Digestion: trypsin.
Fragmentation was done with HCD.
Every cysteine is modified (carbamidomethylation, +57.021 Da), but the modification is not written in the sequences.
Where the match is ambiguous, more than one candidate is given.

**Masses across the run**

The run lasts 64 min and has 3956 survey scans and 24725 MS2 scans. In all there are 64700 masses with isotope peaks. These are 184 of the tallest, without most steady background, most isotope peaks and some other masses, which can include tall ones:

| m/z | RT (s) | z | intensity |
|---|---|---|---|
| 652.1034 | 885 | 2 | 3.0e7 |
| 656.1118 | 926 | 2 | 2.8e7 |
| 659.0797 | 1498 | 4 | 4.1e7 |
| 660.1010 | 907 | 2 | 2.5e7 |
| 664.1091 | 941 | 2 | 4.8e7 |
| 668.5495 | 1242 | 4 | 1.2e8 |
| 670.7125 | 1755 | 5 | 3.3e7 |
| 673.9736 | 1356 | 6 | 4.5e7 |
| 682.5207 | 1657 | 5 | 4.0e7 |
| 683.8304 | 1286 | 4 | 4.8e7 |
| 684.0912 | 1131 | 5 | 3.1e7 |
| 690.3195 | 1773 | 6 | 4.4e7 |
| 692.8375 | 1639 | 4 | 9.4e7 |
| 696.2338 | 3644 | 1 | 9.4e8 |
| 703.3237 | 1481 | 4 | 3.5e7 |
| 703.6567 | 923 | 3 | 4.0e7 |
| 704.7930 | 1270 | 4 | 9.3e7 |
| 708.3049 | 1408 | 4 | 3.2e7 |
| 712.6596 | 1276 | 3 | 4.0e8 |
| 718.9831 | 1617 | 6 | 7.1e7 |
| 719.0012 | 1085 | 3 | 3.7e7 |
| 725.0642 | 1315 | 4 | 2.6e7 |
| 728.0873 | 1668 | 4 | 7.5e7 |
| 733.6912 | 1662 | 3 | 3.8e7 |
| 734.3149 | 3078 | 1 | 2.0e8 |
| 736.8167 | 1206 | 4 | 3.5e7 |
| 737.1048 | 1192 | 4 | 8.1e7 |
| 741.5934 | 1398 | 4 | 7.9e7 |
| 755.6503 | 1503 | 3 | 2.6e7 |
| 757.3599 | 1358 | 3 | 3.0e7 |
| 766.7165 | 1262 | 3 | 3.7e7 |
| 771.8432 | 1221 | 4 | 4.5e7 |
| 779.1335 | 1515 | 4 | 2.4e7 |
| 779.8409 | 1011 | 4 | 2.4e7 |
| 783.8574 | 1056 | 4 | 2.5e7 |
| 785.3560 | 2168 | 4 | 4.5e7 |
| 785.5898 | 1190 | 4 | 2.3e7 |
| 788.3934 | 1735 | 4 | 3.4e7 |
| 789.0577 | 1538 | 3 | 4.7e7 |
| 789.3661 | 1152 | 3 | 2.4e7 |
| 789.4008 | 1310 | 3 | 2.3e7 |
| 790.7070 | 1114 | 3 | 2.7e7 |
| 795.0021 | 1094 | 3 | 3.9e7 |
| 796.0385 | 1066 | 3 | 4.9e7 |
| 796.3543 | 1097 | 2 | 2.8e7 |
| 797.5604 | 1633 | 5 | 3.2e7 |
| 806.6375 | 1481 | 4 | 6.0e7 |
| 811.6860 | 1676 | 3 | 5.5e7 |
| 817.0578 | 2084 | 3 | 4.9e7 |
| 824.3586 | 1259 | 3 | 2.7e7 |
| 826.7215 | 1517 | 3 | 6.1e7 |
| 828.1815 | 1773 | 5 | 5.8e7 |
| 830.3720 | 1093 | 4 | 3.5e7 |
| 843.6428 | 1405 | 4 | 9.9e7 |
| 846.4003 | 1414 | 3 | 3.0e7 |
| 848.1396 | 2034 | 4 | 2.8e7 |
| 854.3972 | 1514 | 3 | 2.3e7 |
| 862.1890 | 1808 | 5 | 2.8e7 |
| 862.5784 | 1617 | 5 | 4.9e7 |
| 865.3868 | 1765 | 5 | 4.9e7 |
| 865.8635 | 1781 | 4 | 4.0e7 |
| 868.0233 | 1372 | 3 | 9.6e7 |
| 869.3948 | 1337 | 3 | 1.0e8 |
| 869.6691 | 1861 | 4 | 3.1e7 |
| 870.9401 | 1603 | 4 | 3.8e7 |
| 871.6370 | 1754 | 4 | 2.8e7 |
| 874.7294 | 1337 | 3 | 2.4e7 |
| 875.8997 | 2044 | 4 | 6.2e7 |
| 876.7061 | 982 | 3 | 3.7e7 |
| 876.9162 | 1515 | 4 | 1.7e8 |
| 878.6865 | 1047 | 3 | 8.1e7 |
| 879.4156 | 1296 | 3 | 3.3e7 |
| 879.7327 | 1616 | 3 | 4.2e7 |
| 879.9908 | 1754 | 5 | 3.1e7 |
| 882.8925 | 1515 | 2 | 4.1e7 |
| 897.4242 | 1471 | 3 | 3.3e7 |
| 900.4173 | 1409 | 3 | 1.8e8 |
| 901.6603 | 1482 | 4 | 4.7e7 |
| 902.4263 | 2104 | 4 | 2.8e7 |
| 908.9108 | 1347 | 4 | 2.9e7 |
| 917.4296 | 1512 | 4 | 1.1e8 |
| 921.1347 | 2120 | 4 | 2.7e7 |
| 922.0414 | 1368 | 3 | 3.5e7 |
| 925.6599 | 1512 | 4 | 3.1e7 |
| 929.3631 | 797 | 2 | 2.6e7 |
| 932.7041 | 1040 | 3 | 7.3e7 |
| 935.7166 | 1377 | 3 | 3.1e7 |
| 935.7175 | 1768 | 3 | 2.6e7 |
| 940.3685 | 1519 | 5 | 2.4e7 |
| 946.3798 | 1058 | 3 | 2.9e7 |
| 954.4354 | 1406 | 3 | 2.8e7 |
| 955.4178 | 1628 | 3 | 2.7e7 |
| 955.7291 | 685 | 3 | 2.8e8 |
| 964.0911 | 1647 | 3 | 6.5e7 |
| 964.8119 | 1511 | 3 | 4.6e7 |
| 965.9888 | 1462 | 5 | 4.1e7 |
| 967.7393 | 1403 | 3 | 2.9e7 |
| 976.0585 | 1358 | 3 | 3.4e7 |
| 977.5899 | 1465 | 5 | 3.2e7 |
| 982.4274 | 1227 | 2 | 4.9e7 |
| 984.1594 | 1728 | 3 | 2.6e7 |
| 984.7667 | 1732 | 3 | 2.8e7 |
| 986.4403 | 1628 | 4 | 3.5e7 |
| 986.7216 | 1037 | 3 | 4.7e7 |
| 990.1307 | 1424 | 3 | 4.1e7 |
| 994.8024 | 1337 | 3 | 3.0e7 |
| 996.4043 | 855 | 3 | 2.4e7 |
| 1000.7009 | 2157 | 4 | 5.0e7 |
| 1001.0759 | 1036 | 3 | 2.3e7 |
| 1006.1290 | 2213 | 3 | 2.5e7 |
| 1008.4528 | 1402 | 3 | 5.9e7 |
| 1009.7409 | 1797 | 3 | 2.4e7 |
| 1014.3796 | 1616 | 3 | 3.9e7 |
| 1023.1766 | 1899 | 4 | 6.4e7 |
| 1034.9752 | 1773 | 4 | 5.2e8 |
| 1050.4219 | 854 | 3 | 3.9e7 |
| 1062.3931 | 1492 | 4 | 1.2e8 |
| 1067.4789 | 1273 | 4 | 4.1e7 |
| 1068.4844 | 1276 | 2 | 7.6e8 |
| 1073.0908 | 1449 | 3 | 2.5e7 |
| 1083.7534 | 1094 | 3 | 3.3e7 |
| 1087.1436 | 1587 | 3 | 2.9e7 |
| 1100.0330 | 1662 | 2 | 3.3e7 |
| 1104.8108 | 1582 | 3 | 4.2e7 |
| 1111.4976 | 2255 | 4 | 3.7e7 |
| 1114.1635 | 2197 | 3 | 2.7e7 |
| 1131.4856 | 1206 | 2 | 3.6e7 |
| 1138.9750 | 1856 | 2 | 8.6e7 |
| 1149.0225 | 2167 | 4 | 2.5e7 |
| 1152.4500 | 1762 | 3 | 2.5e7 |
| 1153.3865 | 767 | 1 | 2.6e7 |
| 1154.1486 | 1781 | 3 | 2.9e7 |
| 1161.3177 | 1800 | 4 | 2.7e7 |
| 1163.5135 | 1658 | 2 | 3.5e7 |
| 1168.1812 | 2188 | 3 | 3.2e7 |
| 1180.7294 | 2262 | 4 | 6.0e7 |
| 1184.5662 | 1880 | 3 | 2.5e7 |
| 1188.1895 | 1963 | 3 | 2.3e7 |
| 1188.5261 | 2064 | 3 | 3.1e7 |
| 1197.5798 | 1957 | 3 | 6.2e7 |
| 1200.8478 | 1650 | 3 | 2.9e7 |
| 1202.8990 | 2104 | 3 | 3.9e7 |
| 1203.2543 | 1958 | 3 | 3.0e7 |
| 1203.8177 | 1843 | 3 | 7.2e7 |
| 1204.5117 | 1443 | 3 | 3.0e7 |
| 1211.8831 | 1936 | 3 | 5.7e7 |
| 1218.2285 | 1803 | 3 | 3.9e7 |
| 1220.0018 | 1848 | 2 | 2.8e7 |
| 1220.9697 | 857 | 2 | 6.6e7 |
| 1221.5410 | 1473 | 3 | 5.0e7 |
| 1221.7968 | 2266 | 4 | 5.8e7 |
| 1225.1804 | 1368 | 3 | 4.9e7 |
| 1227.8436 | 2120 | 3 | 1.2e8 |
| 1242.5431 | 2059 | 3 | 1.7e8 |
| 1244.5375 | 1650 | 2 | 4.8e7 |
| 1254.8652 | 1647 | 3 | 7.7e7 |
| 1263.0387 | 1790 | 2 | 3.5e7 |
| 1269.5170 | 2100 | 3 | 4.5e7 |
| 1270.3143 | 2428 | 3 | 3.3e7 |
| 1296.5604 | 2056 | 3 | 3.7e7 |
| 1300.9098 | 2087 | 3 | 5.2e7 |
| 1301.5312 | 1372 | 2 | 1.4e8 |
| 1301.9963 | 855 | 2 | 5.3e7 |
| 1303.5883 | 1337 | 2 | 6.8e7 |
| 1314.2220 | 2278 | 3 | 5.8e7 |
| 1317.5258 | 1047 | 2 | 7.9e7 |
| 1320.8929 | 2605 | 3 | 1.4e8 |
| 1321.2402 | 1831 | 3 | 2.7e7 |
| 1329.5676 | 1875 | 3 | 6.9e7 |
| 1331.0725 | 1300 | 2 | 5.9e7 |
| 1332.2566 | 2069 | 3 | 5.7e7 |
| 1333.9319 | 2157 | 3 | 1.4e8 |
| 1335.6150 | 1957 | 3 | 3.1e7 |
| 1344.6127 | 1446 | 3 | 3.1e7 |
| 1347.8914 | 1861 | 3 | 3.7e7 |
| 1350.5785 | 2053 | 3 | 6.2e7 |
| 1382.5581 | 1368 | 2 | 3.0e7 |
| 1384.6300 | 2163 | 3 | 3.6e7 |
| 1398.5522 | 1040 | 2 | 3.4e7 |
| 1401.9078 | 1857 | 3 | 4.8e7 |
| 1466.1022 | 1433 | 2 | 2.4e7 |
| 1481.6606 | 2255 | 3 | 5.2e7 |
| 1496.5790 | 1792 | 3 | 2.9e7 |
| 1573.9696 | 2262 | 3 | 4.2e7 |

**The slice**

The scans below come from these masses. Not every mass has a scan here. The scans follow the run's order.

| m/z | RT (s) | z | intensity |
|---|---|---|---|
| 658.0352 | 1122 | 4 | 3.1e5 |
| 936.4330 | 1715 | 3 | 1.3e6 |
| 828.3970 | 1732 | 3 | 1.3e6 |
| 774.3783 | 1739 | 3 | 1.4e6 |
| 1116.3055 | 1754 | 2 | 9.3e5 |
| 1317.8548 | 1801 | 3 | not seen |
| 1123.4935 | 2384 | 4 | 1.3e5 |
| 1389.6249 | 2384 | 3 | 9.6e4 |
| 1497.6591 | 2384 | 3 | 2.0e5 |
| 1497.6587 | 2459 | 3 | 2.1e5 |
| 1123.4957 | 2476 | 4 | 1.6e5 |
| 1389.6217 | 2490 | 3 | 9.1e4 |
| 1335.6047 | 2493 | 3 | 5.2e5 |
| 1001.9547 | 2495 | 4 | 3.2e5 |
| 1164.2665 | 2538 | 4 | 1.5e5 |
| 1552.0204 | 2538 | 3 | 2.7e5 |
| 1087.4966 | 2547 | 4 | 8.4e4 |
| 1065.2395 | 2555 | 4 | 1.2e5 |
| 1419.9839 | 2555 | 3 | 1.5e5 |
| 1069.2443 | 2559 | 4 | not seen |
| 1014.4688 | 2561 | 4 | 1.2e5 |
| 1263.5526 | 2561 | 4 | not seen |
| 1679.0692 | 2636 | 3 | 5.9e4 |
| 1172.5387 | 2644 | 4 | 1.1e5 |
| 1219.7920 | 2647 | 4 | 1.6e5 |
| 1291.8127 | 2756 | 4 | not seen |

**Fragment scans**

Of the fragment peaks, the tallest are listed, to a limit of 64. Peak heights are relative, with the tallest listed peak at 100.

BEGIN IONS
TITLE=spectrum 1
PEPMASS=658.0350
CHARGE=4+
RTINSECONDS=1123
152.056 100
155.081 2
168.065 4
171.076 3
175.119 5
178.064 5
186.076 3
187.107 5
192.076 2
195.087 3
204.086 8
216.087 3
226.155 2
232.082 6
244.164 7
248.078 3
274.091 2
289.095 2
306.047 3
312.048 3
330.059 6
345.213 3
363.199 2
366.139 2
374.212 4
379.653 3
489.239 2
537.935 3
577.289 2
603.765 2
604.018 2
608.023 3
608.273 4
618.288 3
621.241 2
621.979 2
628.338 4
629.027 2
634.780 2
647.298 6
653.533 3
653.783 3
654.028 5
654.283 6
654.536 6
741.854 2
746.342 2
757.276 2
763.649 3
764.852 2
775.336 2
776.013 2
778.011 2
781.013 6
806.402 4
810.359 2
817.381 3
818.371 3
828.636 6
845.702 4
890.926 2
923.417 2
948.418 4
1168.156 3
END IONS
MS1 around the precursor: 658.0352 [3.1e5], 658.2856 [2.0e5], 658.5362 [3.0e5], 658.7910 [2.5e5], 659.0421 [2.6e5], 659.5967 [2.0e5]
Peptide: CQGNRDENQSINHQMAQEDAQR (90%)
Matched peaks: 781.013 y20+++, 654.536 parent-NH3++++ 3rd isotope, 654.283 parent-NH3++++ 2nd isotope, 654.028 parent-NH3++++ isotope, 175.119 y1, 948.418 y8, 374.212 y3, 653.783 parent-NH3++++, 817.381 y7, 653.533 parent-H2O++++, 618.288 y5, 746.342 y6, 489.239 y4, 289.095 b2

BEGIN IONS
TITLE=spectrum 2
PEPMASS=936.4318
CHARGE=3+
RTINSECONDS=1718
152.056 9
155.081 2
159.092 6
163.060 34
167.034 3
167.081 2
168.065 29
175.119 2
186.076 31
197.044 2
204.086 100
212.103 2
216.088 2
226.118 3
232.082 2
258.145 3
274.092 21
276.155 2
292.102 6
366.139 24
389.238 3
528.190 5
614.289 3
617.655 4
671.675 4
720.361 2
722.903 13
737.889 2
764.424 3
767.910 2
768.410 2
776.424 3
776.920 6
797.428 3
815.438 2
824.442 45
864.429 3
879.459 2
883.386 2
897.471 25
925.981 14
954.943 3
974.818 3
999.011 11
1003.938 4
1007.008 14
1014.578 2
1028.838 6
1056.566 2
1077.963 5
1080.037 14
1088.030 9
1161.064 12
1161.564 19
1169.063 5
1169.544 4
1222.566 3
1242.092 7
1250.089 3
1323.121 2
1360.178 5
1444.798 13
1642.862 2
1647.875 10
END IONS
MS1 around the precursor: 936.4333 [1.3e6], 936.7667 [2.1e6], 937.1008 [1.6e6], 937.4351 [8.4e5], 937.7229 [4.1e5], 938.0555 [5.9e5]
Peptide: NSTKQEILAALEK, glycosylated (about 1362 Da of glycan, composition uncertain) (90%)
Matched peaks: 204.086 HexNAc, 824.442 Y1++, 186.076 HexNAc-H2O, 168.065 HexNAc-2H2O, 897.471 b8-NH3, 366.139 HexHexNAc, 1007.008 Y3++, 925.981 Y2++, 1444.798 Y0, 722.903 Y0++, 999.011 Y2+Fuc++, 1647.875 Y1, 1088.030 Y4++, 1169.063 Y5++, 528.190 Hex2HexNAc, 671.675 Y3+++, 617.655 Y2+++, 389.238 y3, 258.145 y2-H2O, 1014.578 y9, 276.155 y2, 1056.566 b10

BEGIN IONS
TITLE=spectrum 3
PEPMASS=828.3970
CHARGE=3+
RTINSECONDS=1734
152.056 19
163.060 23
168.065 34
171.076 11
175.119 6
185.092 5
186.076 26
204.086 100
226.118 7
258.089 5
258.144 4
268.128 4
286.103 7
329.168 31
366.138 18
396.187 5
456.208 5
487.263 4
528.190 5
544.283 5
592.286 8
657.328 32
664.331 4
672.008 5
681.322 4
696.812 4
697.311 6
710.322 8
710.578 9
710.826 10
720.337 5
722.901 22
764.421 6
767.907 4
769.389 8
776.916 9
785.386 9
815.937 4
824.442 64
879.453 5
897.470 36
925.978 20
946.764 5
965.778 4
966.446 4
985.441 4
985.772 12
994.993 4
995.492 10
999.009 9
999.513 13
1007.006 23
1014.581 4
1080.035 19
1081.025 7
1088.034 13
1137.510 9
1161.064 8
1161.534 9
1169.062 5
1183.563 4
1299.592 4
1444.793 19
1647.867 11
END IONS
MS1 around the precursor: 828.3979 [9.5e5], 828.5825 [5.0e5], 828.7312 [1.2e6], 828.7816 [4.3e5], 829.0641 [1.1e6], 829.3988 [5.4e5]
Peptide: unassigned

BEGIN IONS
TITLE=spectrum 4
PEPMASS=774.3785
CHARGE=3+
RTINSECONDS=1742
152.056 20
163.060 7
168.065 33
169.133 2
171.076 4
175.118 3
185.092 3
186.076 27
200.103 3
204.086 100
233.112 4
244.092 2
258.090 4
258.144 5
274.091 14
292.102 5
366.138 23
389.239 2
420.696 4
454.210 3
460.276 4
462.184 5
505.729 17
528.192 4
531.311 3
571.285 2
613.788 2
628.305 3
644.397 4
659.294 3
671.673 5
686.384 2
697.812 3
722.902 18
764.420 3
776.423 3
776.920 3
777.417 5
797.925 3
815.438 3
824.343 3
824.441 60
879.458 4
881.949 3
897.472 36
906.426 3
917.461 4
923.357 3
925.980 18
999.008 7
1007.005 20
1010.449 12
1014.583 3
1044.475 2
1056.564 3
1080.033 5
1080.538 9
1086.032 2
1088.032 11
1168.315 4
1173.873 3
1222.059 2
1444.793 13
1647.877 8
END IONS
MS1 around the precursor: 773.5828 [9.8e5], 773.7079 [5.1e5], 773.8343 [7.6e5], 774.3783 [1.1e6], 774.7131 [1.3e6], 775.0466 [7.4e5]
Peptide: NSTKQEILAALEK with an N-glycan of about 876 Da, composition not settled (90%)
Matched peaks: 204.086 HexNAc, 824.441 Y1++, 897.472 b8-NH3, 168.065 HexNAc-2H2O, 186.076 HexNAc-H2O, 366.138 HexHexNAc, 1007.005 Y3++, 722.902 Y0++, 925.980 Y2++, 1444.793 Y0, 1088.032 Y4++, 1647.877 Y1, 999.008 Y2+Fuc++, 671.673 Y3+++, 258.144 y2-H2O, 460.276 y4, 644.397 y6, 528.192 Hex2HexNAc, 531.311 y5, 1014.583 y9, 1056.564 b10, 389.239 y3

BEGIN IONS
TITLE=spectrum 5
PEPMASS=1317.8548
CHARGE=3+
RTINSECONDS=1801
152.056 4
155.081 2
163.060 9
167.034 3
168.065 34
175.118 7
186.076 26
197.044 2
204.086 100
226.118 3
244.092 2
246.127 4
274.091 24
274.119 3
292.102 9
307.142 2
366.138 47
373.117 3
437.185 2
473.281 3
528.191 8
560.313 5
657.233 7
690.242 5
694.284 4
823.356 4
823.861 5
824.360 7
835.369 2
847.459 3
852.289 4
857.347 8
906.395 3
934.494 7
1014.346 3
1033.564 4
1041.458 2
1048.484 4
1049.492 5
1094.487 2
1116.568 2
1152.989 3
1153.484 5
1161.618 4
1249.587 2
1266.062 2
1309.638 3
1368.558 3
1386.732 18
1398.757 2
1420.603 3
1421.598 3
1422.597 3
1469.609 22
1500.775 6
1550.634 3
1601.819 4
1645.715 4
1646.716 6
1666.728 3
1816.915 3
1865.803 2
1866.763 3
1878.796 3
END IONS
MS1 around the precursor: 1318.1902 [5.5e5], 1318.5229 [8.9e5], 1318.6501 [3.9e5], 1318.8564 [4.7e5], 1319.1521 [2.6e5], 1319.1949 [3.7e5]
Peptide: no peptide assigned

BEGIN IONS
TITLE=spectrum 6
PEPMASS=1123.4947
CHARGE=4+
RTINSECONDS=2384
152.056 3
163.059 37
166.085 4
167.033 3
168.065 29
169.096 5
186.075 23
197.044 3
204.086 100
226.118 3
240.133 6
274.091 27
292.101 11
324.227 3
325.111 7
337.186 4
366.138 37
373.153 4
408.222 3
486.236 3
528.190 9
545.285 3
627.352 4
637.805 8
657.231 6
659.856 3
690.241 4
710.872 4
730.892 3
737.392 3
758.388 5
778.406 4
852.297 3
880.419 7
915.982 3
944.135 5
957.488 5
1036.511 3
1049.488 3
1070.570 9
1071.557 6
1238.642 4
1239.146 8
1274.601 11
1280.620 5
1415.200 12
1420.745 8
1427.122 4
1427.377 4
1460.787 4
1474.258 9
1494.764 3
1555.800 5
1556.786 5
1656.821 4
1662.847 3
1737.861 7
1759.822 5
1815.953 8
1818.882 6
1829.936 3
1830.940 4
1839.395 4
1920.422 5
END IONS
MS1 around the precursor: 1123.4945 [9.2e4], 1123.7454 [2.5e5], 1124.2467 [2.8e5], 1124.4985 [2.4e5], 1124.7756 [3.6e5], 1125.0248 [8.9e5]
Peptide: MATPLLMQALPM[Oxidation]GALPQGPMQNATK carrying about 1865 Da of N-glycan of unsettled composition (90%)
Matched peaks: 204.086 HexNAc, 366.138 HexHexNAc, 168.065 HexNAc-2H2O, 186.075 HexNAc-H2O, 1415.200 Y1++, 1070.570 b10, 528.190 Hex2HexNAc, 1239.146 y24-H2O++, 880.419 Y5++++, 1759.822 Y5++, 957.488 b9, 1555.800 b15, 758.388 b7, 627.352 b6, 373.153 PM[Oxidation]GA internal, 226.118 PQ internal, 324.227 PLL internal, 486.236 PM[Oxidation]GAL internal

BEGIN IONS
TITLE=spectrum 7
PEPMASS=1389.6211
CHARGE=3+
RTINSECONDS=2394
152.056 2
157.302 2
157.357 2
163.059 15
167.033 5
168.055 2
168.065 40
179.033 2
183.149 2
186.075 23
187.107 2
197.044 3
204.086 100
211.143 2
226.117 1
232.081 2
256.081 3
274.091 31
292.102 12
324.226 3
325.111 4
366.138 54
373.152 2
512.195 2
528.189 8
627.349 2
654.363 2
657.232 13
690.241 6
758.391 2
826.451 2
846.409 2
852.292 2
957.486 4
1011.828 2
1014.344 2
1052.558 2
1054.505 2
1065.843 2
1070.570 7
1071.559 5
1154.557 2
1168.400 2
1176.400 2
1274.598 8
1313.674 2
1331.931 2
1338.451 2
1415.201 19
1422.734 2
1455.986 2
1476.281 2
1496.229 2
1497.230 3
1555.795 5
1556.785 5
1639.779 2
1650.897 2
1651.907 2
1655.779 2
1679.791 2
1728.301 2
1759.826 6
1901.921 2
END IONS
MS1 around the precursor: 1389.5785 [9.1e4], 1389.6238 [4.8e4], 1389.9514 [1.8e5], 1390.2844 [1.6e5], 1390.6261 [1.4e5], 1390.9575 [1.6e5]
Peptide: MATPLLMQALPM[Oxidation]GALPQGPMQNATK carrying about 1541 Da of N-glycan of unsettled composition (90%)
Matched peaks: 204.086 HexNAc, 366.138 HexHexNAc, 168.065 HexNAc-2H2O, 186.075 HexNAc-H2O, 1415.201 Y1++, 528.189 Hex2HexNAc, 1070.570 b10, 1759.826 Y5++, 1556.785 b15 isotope, 1555.795 b15, 957.486 b9, 324.226 PLL internal, 211.143 PL internal, 1052.558 b10-H2O, 627.349 b6, 758.391 b7, 183.149 PL-CO internal, 846.409 y8, 654.363 PLLMQA internal, 373.152 PM[Oxidation]GA internal, 226.117 PQ internal

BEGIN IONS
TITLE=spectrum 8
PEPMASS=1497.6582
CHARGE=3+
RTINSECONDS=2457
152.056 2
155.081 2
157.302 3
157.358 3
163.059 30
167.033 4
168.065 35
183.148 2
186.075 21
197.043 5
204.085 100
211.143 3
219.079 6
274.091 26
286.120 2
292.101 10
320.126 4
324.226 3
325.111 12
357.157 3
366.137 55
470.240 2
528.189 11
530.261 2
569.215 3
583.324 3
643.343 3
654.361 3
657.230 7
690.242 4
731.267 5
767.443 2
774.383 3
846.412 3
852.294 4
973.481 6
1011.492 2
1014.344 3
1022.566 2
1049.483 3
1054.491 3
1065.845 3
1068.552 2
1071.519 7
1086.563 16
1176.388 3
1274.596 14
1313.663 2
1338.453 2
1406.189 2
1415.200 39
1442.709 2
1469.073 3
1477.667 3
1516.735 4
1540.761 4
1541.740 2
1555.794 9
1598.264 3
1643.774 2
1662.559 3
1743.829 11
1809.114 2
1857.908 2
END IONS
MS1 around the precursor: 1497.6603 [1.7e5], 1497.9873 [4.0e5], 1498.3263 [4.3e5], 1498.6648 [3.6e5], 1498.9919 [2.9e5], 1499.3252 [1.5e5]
Peptide: M[Oxidation]ATPLLMQALPMGALPQGPMQNATK with an N-glycan of about 1865 Da, composition not settled (90%)
Matched peaks: 204.085 HexNAc, 366.137 HexHexNAc, 1415.200 Y1++, 168.065 HexNAc-2H2O, 186.075 HexNAc-H2O, 1086.563 b10, 528.189 Hex2HexNAc, 1555.794 b15, 1071.519 y10, 219.079 b2, 973.481 b9, 1516.735 Y2++, 1540.761 y15, 320.126 b3, 324.226 PLL internal, 643.343 b6, 774.383 b7, 846.412 y8, 357.157 PMQ internal, 1054.491 y10-NH3, 654.361 PLLMQA internal, 583.324 PLLMQ internal, 211.143 PL internal, 155.081 b2-CH4SO, 1011.492 Y2+++, 1068.552 b10-H2O, 1442.709 b14, 530.261 b5, 286.120 PMG internal, 1313.663 Y0++, 183.148 PL-CO internal, 1022.566 b10-CH4SO, 470.240 PMGAL internal

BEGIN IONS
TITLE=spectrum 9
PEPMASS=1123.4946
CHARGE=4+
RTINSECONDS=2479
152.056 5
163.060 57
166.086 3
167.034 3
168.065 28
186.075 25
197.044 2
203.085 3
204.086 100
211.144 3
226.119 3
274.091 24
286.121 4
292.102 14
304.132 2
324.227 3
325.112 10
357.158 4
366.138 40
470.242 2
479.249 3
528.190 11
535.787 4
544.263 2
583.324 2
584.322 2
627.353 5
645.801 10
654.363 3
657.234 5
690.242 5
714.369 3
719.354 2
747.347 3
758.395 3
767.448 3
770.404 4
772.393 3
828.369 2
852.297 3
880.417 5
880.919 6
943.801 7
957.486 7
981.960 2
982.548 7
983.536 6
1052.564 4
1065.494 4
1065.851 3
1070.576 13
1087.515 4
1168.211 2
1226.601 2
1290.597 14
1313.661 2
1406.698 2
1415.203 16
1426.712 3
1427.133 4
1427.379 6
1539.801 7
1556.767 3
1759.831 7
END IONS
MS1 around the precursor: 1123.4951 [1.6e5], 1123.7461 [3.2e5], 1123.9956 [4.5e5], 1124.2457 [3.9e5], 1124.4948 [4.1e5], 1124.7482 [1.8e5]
Peptide: MATPLLMQALPMGALPQGPM[Oxidation]QNATK, glycosylated (about 1865 Da of glycan, composition uncertain) (90%)
Matched peaks: 204.086 HexNAc, 366.138 HexHexNAc, 168.065 HexNAc-2H2O, 186.075 HexNAc-H2O, 1415.203 Y1++, 1070.576 b10, 528.190 Hex2HexNAc, 1539.801 b15, 1759.831 Y5++, 943.801 Y1+++, 957.486 b9, 880.417 Y5++++, 627.353 b6, 1052.564 b10-H2O, 357.158 PMGA internal, 1087.515 y10, 286.121 b3-H2O, 654.363 PLLMQA internal, 324.227 PLL internal, 758.395 b7, 1426.712 b14, 203.085 b2, 226.119 PQ internal, 1556.767 y15, 211.144 PL internal, 1313.661 Y0++, 304.132 b3, 544.263 y10++, 583.324 PLLMQ internal, 470.242 PMGAL internal

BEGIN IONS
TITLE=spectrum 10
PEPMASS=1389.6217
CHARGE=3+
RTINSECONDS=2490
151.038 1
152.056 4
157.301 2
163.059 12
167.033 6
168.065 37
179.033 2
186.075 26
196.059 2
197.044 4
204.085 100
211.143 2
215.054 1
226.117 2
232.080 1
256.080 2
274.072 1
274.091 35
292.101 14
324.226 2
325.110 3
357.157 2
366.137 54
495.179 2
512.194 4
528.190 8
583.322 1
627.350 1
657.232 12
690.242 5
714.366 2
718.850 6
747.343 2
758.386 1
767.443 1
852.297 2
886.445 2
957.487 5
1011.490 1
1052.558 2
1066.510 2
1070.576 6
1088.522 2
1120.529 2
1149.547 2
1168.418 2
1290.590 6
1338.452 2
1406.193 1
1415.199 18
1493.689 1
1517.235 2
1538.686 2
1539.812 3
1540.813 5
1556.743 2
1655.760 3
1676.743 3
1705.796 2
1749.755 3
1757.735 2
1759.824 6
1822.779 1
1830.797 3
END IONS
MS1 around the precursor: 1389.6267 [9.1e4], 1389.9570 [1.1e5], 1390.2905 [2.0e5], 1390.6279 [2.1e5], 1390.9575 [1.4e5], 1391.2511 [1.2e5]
Peptide: MATPLLMQALPMGALPQGPM[Oxidation]QNATK with an N-glycan of about 1541 Da, composition not settled (90%)
Matched peaks: 204.085 HexNAc, 366.137 HexHexNAc, 168.065 HexNAc-2H2O, 186.075 HexNAc-H2O, 1415.199 Y1++, 528.190 Hex2HexNAc, 1759.824 Y5++, 1070.576 b10, 1540.813 b15 isotope, 957.487 b9, 1539.812 b15, 324.226 PLL internal, 211.143 PL internal, 1052.558 b10-H2O, 226.117 PQ internal, 886.445 b8, 1556.743 y15, 357.157 PMGA internal, 758.386 b7, 627.350 b6, 1011.490 Y2+++, 583.322 PLLMQ internal

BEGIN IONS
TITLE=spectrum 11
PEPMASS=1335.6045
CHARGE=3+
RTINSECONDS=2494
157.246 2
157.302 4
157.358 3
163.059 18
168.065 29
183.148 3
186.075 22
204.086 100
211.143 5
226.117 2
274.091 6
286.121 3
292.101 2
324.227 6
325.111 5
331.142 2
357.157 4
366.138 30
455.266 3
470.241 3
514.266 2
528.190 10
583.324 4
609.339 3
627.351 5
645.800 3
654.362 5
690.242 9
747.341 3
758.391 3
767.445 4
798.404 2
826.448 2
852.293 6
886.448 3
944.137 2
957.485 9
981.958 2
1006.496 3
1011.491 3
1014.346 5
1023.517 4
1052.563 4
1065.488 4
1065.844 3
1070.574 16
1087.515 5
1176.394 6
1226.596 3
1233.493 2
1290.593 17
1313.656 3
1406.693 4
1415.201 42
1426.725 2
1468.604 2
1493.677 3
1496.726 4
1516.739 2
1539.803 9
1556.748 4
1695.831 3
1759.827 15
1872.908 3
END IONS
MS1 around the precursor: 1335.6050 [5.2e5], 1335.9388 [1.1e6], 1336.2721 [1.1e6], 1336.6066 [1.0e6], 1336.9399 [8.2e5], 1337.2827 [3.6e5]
Peptide: MATPLLMQALPMGALPQGPM[Oxidation]QNATK plus an N-glycan near 1378 Da; its composition is open (90%)
Matched peaks: 204.086 HexNAc, 1415.201 Y1++, 366.138 HexHexNAc, 168.065 HexNAc-2H2O, 186.075 HexNAc-H2O, 1070.574 b10, 1759.827 Y5++, 528.190 Hex2HexNAc, 1539.803 b15, 957.485 b9, 324.227 PLL internal, 211.143 PL internal, 654.362 PLLMQA internal, 1087.515 y10, 627.351 b6, 1052.563 b10-H2O, 1023.517 y10-CH4SO, 583.324 PLLMQ internal, 1556.748 y15, 357.157 PMGA internal, 183.148 PL-CO internal, 886.448 b8, 1011.491 Y2+++, 609.339 b6-H2O, 470.241 PMGAL internal, 286.121 b3-H2O, 758.391 b7, 1313.656 Y0++, 455.266 PLLM internal, 1426.725 b14, 514.266 b5, 226.117 PQ internal, 1516.739 Y2++, 331.142 MQA internal, 798.404 y8-CH4SO

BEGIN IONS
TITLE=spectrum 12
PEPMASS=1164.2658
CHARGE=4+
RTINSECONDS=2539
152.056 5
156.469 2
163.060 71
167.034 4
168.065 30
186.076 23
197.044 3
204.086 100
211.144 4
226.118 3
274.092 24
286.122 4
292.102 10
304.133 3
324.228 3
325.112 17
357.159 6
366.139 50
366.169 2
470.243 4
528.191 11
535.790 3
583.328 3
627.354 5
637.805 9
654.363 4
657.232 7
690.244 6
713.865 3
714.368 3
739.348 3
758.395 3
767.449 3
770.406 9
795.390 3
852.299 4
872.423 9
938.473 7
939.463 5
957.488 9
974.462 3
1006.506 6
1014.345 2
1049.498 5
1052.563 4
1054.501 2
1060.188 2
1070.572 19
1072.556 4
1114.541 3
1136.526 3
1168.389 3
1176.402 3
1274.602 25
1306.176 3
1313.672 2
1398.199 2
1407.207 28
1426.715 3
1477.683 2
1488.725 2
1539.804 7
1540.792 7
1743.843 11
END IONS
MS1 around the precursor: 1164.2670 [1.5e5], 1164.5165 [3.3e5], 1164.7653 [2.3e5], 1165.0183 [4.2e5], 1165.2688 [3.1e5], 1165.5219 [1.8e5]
Peptide: MATPLLMQALPMGALPQGPMQN[Glycan:HexNAc4Hex4NeuAc2]ATK via the M+1 peak (90%)
Matched peaks: 204.086 HexNAc, 366.139 HexHexNAc, 168.065 HexNAc-2H2O, 1407.207 Y1++, 274.092 NeuAc-H2O, 186.076 HexNAc-H2O, 1070.572 b10, 528.191 Hex2HexNAc, 292.102 NeuAc, 957.488 b9, 657.232 HexHexNAcNeuAc, 1539.804 b15, 938.473 Y1+++, 357.159 PMQ internal, 627.354 b6, 939.463 b9-H2O, 470.243 PMGAL internal, 211.144 PL internal, 1052.563 b10-H2O, 286.122 b3-H2O, 654.363 PLLMQA internal, 974.462 y9, 226.118 PQ internal, 1426.715 b14, 324.228 PLL internal, 583.328 PLLMQ internal, 795.390 Y3++++, 304.133 b3, 758.395 b7, 1060.188 Y3+++, 1054.501 y10-NH3

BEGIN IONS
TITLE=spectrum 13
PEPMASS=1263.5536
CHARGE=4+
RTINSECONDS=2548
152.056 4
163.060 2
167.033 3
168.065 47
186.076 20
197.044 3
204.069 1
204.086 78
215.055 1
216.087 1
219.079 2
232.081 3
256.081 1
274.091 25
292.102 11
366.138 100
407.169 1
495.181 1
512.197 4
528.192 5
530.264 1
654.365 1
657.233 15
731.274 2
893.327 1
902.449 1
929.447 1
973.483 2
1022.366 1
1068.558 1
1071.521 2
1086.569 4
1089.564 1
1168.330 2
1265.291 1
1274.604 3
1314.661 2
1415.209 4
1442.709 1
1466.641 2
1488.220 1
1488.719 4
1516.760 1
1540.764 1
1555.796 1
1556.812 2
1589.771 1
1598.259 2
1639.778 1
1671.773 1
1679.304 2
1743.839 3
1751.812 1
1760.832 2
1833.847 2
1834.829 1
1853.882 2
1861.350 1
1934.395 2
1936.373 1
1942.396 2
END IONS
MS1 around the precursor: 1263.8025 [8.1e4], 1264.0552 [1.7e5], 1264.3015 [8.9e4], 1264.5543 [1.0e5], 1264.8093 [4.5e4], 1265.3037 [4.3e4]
Peptide: M[Oxidation]ATPLLMQALPMGALPQGPMQN[Glycan:HexNAc5Hex6Fuc1NeuAc1]ATK (90%)
Matched peaks: 366.138 HexHexNAc, 204.086 HexNAc, 168.065 HexNAc-2H2O, 274.091 NeuAc-H2O, 186.076 HexNAc-H2O, 657.233 HexHexNAcNeuAc, 292.102 NeuAc, 528.192 Hex2HexNAc, 1086.569 b10, 1415.209 Y1++, 512.197 HexHexNAcFuc, 1488.719 Y1+Fuc++ isotope, 973.483 b9, 1071.521 y10, 1556.812 b15 isotope, 219.079 b2, 1314.661 b12, 1540.764 y15, 530.264 b5, 1555.796 b15, 1589.771 Y2+Fuc++, 1516.760 Y2++, 1488.220 Y1+Fuc++, 654.365 PLLMQA internal, 1442.709 b14, 902.449 b8, 1068.558 b10-H2O

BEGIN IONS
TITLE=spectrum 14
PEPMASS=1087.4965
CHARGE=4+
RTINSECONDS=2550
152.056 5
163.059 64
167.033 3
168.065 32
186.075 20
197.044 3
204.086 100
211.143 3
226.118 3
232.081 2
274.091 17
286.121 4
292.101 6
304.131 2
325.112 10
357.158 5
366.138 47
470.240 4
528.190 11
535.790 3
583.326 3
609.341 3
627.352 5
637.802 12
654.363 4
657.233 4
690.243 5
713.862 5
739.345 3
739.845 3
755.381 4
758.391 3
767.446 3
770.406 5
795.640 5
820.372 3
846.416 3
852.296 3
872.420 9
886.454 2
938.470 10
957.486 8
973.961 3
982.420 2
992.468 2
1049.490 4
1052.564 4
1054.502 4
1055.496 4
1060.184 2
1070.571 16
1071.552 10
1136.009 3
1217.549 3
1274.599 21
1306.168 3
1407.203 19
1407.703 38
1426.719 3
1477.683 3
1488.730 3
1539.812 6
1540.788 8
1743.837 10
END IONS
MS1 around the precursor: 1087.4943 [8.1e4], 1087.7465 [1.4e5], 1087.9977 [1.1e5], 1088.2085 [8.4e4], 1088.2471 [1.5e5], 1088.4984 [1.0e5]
Peptide: MATPLLMQALPMGALPQGPMQNATK with an N-glycan of about 1737 Da, composition not settled (90%)
Matched peaks: 204.086 HexNAc, 366.138 HexHexNAc, 1407.703 Y1++ isotope, 168.065 HexNAc-2H2O, 186.075 HexNAc-H2O, 1407.203 Y1++, 1070.571 b10, 528.190 Hex2HexNAc, 938.470 Y1+++, 957.486 b9, 1539.812 b15, 357.158 PMQ internal, 627.352 b6, 1055.496 y10-NH3 isotope, 1052.564 b10-H2O, 1054.502 y10-NH3, 286.121 b3-H2O, 470.240 PMGAL internal, 654.363 PLLMQA internal, 1426.719 b14, 758.391 b7, 226.118 PQ internal, 609.341 b6-H2O, 583.326 PLLMQ internal, 846.416 y8, 211.143 PL internal, 304.131 b3, 886.454 b8, 1060.184 Y3+++

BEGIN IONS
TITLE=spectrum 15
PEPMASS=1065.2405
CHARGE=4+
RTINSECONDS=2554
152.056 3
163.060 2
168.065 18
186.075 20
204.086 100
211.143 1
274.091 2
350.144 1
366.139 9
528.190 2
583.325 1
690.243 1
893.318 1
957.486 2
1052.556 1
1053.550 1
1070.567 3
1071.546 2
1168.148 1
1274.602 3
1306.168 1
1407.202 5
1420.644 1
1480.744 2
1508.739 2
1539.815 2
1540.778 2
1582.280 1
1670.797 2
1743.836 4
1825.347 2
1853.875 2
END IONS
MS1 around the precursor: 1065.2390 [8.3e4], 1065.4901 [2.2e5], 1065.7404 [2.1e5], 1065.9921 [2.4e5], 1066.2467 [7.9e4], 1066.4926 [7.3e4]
Peptide: not identified

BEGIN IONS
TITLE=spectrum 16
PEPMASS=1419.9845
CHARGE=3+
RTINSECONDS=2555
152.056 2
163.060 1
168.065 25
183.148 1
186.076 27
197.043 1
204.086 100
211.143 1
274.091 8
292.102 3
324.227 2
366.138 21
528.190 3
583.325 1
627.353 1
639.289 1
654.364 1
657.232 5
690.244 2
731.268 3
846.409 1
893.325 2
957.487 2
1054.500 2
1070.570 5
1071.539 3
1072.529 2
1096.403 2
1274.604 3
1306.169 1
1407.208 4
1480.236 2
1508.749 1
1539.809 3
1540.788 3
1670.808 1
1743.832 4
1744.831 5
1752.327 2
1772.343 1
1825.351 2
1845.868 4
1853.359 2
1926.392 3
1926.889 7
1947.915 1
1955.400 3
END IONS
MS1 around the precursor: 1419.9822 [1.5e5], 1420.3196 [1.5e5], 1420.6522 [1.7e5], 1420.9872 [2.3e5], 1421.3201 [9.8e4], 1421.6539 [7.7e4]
Peptide: MATPLLMQALPMGALPQGPMQNATK with an N-glycan of about 1648 Da, composition not settled (90%)
Matched peaks: 204.086 HexNAc, 186.076 HexNAc-H2O, 168.065 HexNAc-2H2O, 366.138 HexHexNAc, 1070.570 b10, 1407.208 Y1++, 528.190 Hex2HexNAc, 1071.539 y10, 1540.788 y15, 1539.809 b15, 1480.236 Y1+Fuc++, 957.487 b9, 324.227 PLL internal, 1054.500 y10-NH3, 211.143 PL internal, 1670.808 Y4++, 583.325 PLLMQ internal, 846.409 y8, 183.148 PL-CO internal, 1508.749 Y2++, 654.364 PLLMQA internal, 627.353 b6, 639.289 PQGPMQ internal

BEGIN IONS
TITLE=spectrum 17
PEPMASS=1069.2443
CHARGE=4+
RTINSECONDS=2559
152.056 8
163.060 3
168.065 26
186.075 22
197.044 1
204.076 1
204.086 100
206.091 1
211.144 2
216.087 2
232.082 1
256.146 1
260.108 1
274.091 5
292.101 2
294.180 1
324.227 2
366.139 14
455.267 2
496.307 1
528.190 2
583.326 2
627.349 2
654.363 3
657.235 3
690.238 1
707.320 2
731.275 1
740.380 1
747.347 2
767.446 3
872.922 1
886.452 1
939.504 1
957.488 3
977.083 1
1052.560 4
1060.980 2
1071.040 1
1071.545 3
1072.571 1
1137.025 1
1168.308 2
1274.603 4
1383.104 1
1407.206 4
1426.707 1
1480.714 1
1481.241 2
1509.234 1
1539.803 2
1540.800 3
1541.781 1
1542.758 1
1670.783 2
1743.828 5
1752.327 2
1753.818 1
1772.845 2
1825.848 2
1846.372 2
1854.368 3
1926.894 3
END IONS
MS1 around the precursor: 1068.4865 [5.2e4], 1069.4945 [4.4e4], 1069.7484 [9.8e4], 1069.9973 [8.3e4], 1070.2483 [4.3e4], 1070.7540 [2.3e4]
Peptide: MATPLLMQALPMGALPQGPMQNATK carrying about 1664 Da of N-glycan of unsettled composition (90%)
Matched peaks: 204.086 HexNAc, 168.065 HexNAc-2H2O, 186.075 HexNAc-H2O, 366.139 HexHexNAc, 1052.560 b10-H2O, 1407.206 Y1++, 957.488 b9, 1071.545 y10, 1540.800 b15 isotope, 654.363 PLLMQA internal, 455.267 PLLM internal, 627.349 b6, 583.326 PLLMQ internal, 528.190 Hex2HexNAc, 324.227 PLL internal, 1539.803 b15, 211.144 PL internal, 1670.783 Y4++, 886.452 b8, 1426.707 b14, 740.380 b7-H2O, 260.108 MQ internal

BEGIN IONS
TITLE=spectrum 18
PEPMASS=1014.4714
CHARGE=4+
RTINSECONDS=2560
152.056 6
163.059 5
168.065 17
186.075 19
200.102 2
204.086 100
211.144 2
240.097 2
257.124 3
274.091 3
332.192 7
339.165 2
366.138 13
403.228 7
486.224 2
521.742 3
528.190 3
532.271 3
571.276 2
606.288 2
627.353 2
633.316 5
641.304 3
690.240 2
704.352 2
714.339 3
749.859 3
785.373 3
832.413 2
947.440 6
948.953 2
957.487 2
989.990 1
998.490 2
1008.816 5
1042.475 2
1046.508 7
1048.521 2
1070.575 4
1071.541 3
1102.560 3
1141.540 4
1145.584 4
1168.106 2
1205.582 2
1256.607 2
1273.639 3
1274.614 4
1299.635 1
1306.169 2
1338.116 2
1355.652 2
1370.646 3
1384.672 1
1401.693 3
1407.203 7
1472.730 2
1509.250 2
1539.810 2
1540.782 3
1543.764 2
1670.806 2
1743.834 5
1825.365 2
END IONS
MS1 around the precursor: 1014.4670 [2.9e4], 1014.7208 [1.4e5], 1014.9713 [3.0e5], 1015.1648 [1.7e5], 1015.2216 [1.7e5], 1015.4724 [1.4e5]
Peptide: unidentified

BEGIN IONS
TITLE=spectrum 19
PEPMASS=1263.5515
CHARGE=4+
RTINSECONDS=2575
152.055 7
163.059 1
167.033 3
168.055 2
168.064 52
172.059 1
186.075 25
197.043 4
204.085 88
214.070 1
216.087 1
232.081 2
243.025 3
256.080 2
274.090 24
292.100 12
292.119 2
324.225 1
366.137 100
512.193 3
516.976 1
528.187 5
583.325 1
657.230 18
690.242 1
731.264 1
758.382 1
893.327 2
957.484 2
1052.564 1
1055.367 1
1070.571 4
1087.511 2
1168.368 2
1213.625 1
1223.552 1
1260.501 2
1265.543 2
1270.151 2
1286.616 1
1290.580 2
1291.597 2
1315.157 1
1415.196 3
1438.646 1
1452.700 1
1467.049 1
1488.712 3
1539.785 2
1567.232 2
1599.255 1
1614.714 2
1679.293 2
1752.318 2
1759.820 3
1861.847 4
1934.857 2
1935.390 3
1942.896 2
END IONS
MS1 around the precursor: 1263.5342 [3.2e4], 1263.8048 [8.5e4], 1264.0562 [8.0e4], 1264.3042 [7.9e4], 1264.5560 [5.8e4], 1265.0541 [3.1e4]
Peptide: unknown

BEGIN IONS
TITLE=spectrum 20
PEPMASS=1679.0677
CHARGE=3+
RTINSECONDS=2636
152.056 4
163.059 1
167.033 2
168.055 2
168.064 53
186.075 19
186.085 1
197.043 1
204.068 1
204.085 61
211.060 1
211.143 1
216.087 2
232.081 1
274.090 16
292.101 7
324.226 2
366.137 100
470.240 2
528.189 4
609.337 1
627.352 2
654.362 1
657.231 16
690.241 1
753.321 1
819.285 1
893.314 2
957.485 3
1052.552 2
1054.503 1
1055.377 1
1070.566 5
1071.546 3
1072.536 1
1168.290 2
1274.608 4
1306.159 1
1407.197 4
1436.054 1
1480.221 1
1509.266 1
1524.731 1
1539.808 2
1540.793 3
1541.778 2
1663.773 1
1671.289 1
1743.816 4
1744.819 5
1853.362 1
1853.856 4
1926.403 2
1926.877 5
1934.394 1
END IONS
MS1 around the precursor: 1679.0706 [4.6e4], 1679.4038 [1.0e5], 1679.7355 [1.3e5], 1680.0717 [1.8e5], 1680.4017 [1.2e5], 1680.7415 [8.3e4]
Peptide: no confident match

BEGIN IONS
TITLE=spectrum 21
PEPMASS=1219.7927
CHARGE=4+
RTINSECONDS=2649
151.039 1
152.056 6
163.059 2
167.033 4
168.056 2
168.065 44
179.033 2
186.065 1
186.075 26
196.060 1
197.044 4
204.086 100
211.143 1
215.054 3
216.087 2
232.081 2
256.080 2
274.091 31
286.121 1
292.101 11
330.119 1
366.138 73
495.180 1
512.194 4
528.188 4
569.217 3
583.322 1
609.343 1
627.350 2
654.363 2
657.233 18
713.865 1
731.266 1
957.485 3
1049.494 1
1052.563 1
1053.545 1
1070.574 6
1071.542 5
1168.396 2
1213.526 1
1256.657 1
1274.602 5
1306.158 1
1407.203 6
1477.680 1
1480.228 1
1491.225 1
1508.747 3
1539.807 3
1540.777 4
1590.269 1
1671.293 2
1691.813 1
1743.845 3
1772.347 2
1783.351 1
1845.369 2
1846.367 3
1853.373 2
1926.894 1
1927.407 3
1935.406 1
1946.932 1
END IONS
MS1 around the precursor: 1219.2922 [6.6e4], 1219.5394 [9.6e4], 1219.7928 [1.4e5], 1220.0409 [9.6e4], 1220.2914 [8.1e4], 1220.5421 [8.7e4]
Peptide: unidentified

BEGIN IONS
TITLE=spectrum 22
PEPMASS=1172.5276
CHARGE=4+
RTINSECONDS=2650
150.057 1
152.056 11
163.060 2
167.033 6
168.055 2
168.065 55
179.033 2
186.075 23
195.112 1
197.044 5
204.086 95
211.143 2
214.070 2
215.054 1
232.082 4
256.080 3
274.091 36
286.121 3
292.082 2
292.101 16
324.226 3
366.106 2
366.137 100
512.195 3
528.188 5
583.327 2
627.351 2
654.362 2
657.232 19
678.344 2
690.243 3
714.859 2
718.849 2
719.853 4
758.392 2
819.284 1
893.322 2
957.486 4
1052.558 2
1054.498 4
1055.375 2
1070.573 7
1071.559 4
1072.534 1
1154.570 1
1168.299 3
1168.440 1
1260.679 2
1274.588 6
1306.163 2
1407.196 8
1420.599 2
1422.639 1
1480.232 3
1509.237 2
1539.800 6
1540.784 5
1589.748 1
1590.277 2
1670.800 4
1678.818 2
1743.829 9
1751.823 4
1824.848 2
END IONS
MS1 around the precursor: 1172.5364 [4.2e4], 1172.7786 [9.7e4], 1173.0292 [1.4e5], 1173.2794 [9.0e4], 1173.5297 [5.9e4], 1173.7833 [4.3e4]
Peptide: no reliable match

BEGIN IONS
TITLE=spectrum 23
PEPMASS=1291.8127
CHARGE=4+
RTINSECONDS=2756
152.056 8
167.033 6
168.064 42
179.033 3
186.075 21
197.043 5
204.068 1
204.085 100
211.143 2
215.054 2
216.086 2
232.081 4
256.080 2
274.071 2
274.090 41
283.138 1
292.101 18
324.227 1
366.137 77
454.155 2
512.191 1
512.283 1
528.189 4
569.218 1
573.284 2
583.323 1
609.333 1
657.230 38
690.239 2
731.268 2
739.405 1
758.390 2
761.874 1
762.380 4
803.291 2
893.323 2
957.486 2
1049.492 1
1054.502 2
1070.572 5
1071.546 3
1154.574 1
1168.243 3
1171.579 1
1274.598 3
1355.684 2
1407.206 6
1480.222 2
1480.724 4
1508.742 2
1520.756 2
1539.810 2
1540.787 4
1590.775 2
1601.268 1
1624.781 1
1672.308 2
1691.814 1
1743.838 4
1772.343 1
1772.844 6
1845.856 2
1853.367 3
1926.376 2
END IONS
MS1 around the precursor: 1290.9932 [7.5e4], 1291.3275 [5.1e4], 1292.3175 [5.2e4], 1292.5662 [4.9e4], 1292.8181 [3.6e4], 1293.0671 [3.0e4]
Peptide: MATPLLMQALPMGALPQGPMQN[Glycan:HexNAc5Hex5Fuc1NeuAc2]ATK (90%)
Matched peaks: 204.085 HexNAc, 366.137 HexHexNAc, 168.064 HexNAc-2H2O, 274.090 NeuAc-H2O, 657.230 HexHexNAcNeuAc, 186.075 HexNAc-H2O, 292.101 NeuAc, 1407.206 Y1++, 1070.572 b10, 762.380 y15-NH3++, 528.189 Hex2HexNAc, 1480.724 Y1+Fuc++ isotope, 957.486 b9, 1054.502 y10-NH3, 211.143 PL internal, 758.390 b7, 1539.810 b15, 1508.742 Y2++, 1480.222 Y1+Fuc++, 1355.684 b13, 761.874 y15-H2O++, 609.333 b6-H2O, 283.138 PQG internal, 324.227 PLL internal, 583.323 PLLMQ internal, 512.191 HexHexNAcFuc

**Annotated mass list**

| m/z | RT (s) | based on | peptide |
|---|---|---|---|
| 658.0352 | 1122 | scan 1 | CQGNRDENQSINHQMAQEDAQR |
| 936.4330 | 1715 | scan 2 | NSTKQEILAALEK carrying about 1362 Da of N-glycan of unsettled composition |
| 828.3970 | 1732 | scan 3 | unknown |
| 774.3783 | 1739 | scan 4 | NSTKQEILAALEK carrying about 876 Da of N-glycan of unsettled composition |
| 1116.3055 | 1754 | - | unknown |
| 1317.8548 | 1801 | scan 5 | unknown |
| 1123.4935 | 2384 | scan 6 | MATPLLMQALPM[Oxidation]GALPQGPMQNATK with an N-glycan of about 1865 Da, composition not settled |
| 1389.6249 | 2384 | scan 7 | MATPLLMQALPM[Oxidation]GALPQGPMQNATK plus an N-glycan near 1541 Da; its composition is open |
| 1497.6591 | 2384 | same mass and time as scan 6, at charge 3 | MATPLLMQALPM[Oxidation]GALPQGPMQNATK with an N-glycan of about 1865 Da, composition not settled |
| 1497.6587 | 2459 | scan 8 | M[Oxidation]ATPLLMQALPMGALPQGPMQNATK with an N-glycan of about 1865 Da, composition not settled |
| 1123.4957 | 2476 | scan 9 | MATPLLMQALPMGALPQGPM[Oxidation]QNATK with an N-glycan of about 1865 Da, composition not settled |
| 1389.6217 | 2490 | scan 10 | MATPLLMQALPMGALPQGPM[Oxidation]QNATK plus an N-glycan near 1541 Da; its composition is open |
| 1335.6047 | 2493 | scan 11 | MATPLLMQALPMGALPQGPM[Oxidation]QNATK, glycosylated (about 1378 Da of glycan, composition uncertain) |
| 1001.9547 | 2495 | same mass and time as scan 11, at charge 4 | MATPLLMQALPMGALPQGPM[Oxidation]QNATK carrying about 1378 Da of N-glycan of unsettled composition |
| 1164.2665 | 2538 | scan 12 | MATPLLMQALPMGALPQGPMQN[Glycan:HexNAc4Hex4NeuAc2]ATK via the M+1 peak |
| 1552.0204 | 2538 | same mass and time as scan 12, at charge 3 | MATPLLMQALPMGALPQGPMQN[Glycan:HexNAc4Hex4NeuAc2]ATK via the M+1 peak |
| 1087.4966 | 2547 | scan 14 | MATPLLMQALPMGALPQGPMQNATK plus an N-glycan near 1737 Da; its composition is open |
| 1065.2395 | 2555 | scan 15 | unknown |
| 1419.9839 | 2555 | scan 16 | MATPLLMQALPMGALPQGPMQNATK plus an N-glycan near 1648 Da; its composition is open |
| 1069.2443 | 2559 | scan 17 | MATPLLMQALPMGALPQGPMQNATK with an N-glycan of about 1664 Da, composition not settled |
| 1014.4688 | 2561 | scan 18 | unknown |
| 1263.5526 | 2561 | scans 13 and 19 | M[Oxidation]ATPLLMQALPMGALPQGPMQN[Glycan:HexNAc5Hex6Fuc1NeuAc1]ATK |
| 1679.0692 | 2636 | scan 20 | unknown |
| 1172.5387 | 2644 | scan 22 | unknown |
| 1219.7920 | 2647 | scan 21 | unknown |
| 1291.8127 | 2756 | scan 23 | MATPLLMQALPMGALPQGPMQN[Glycan:HexNAc5Hex5Fuc1NeuAc2]ATK |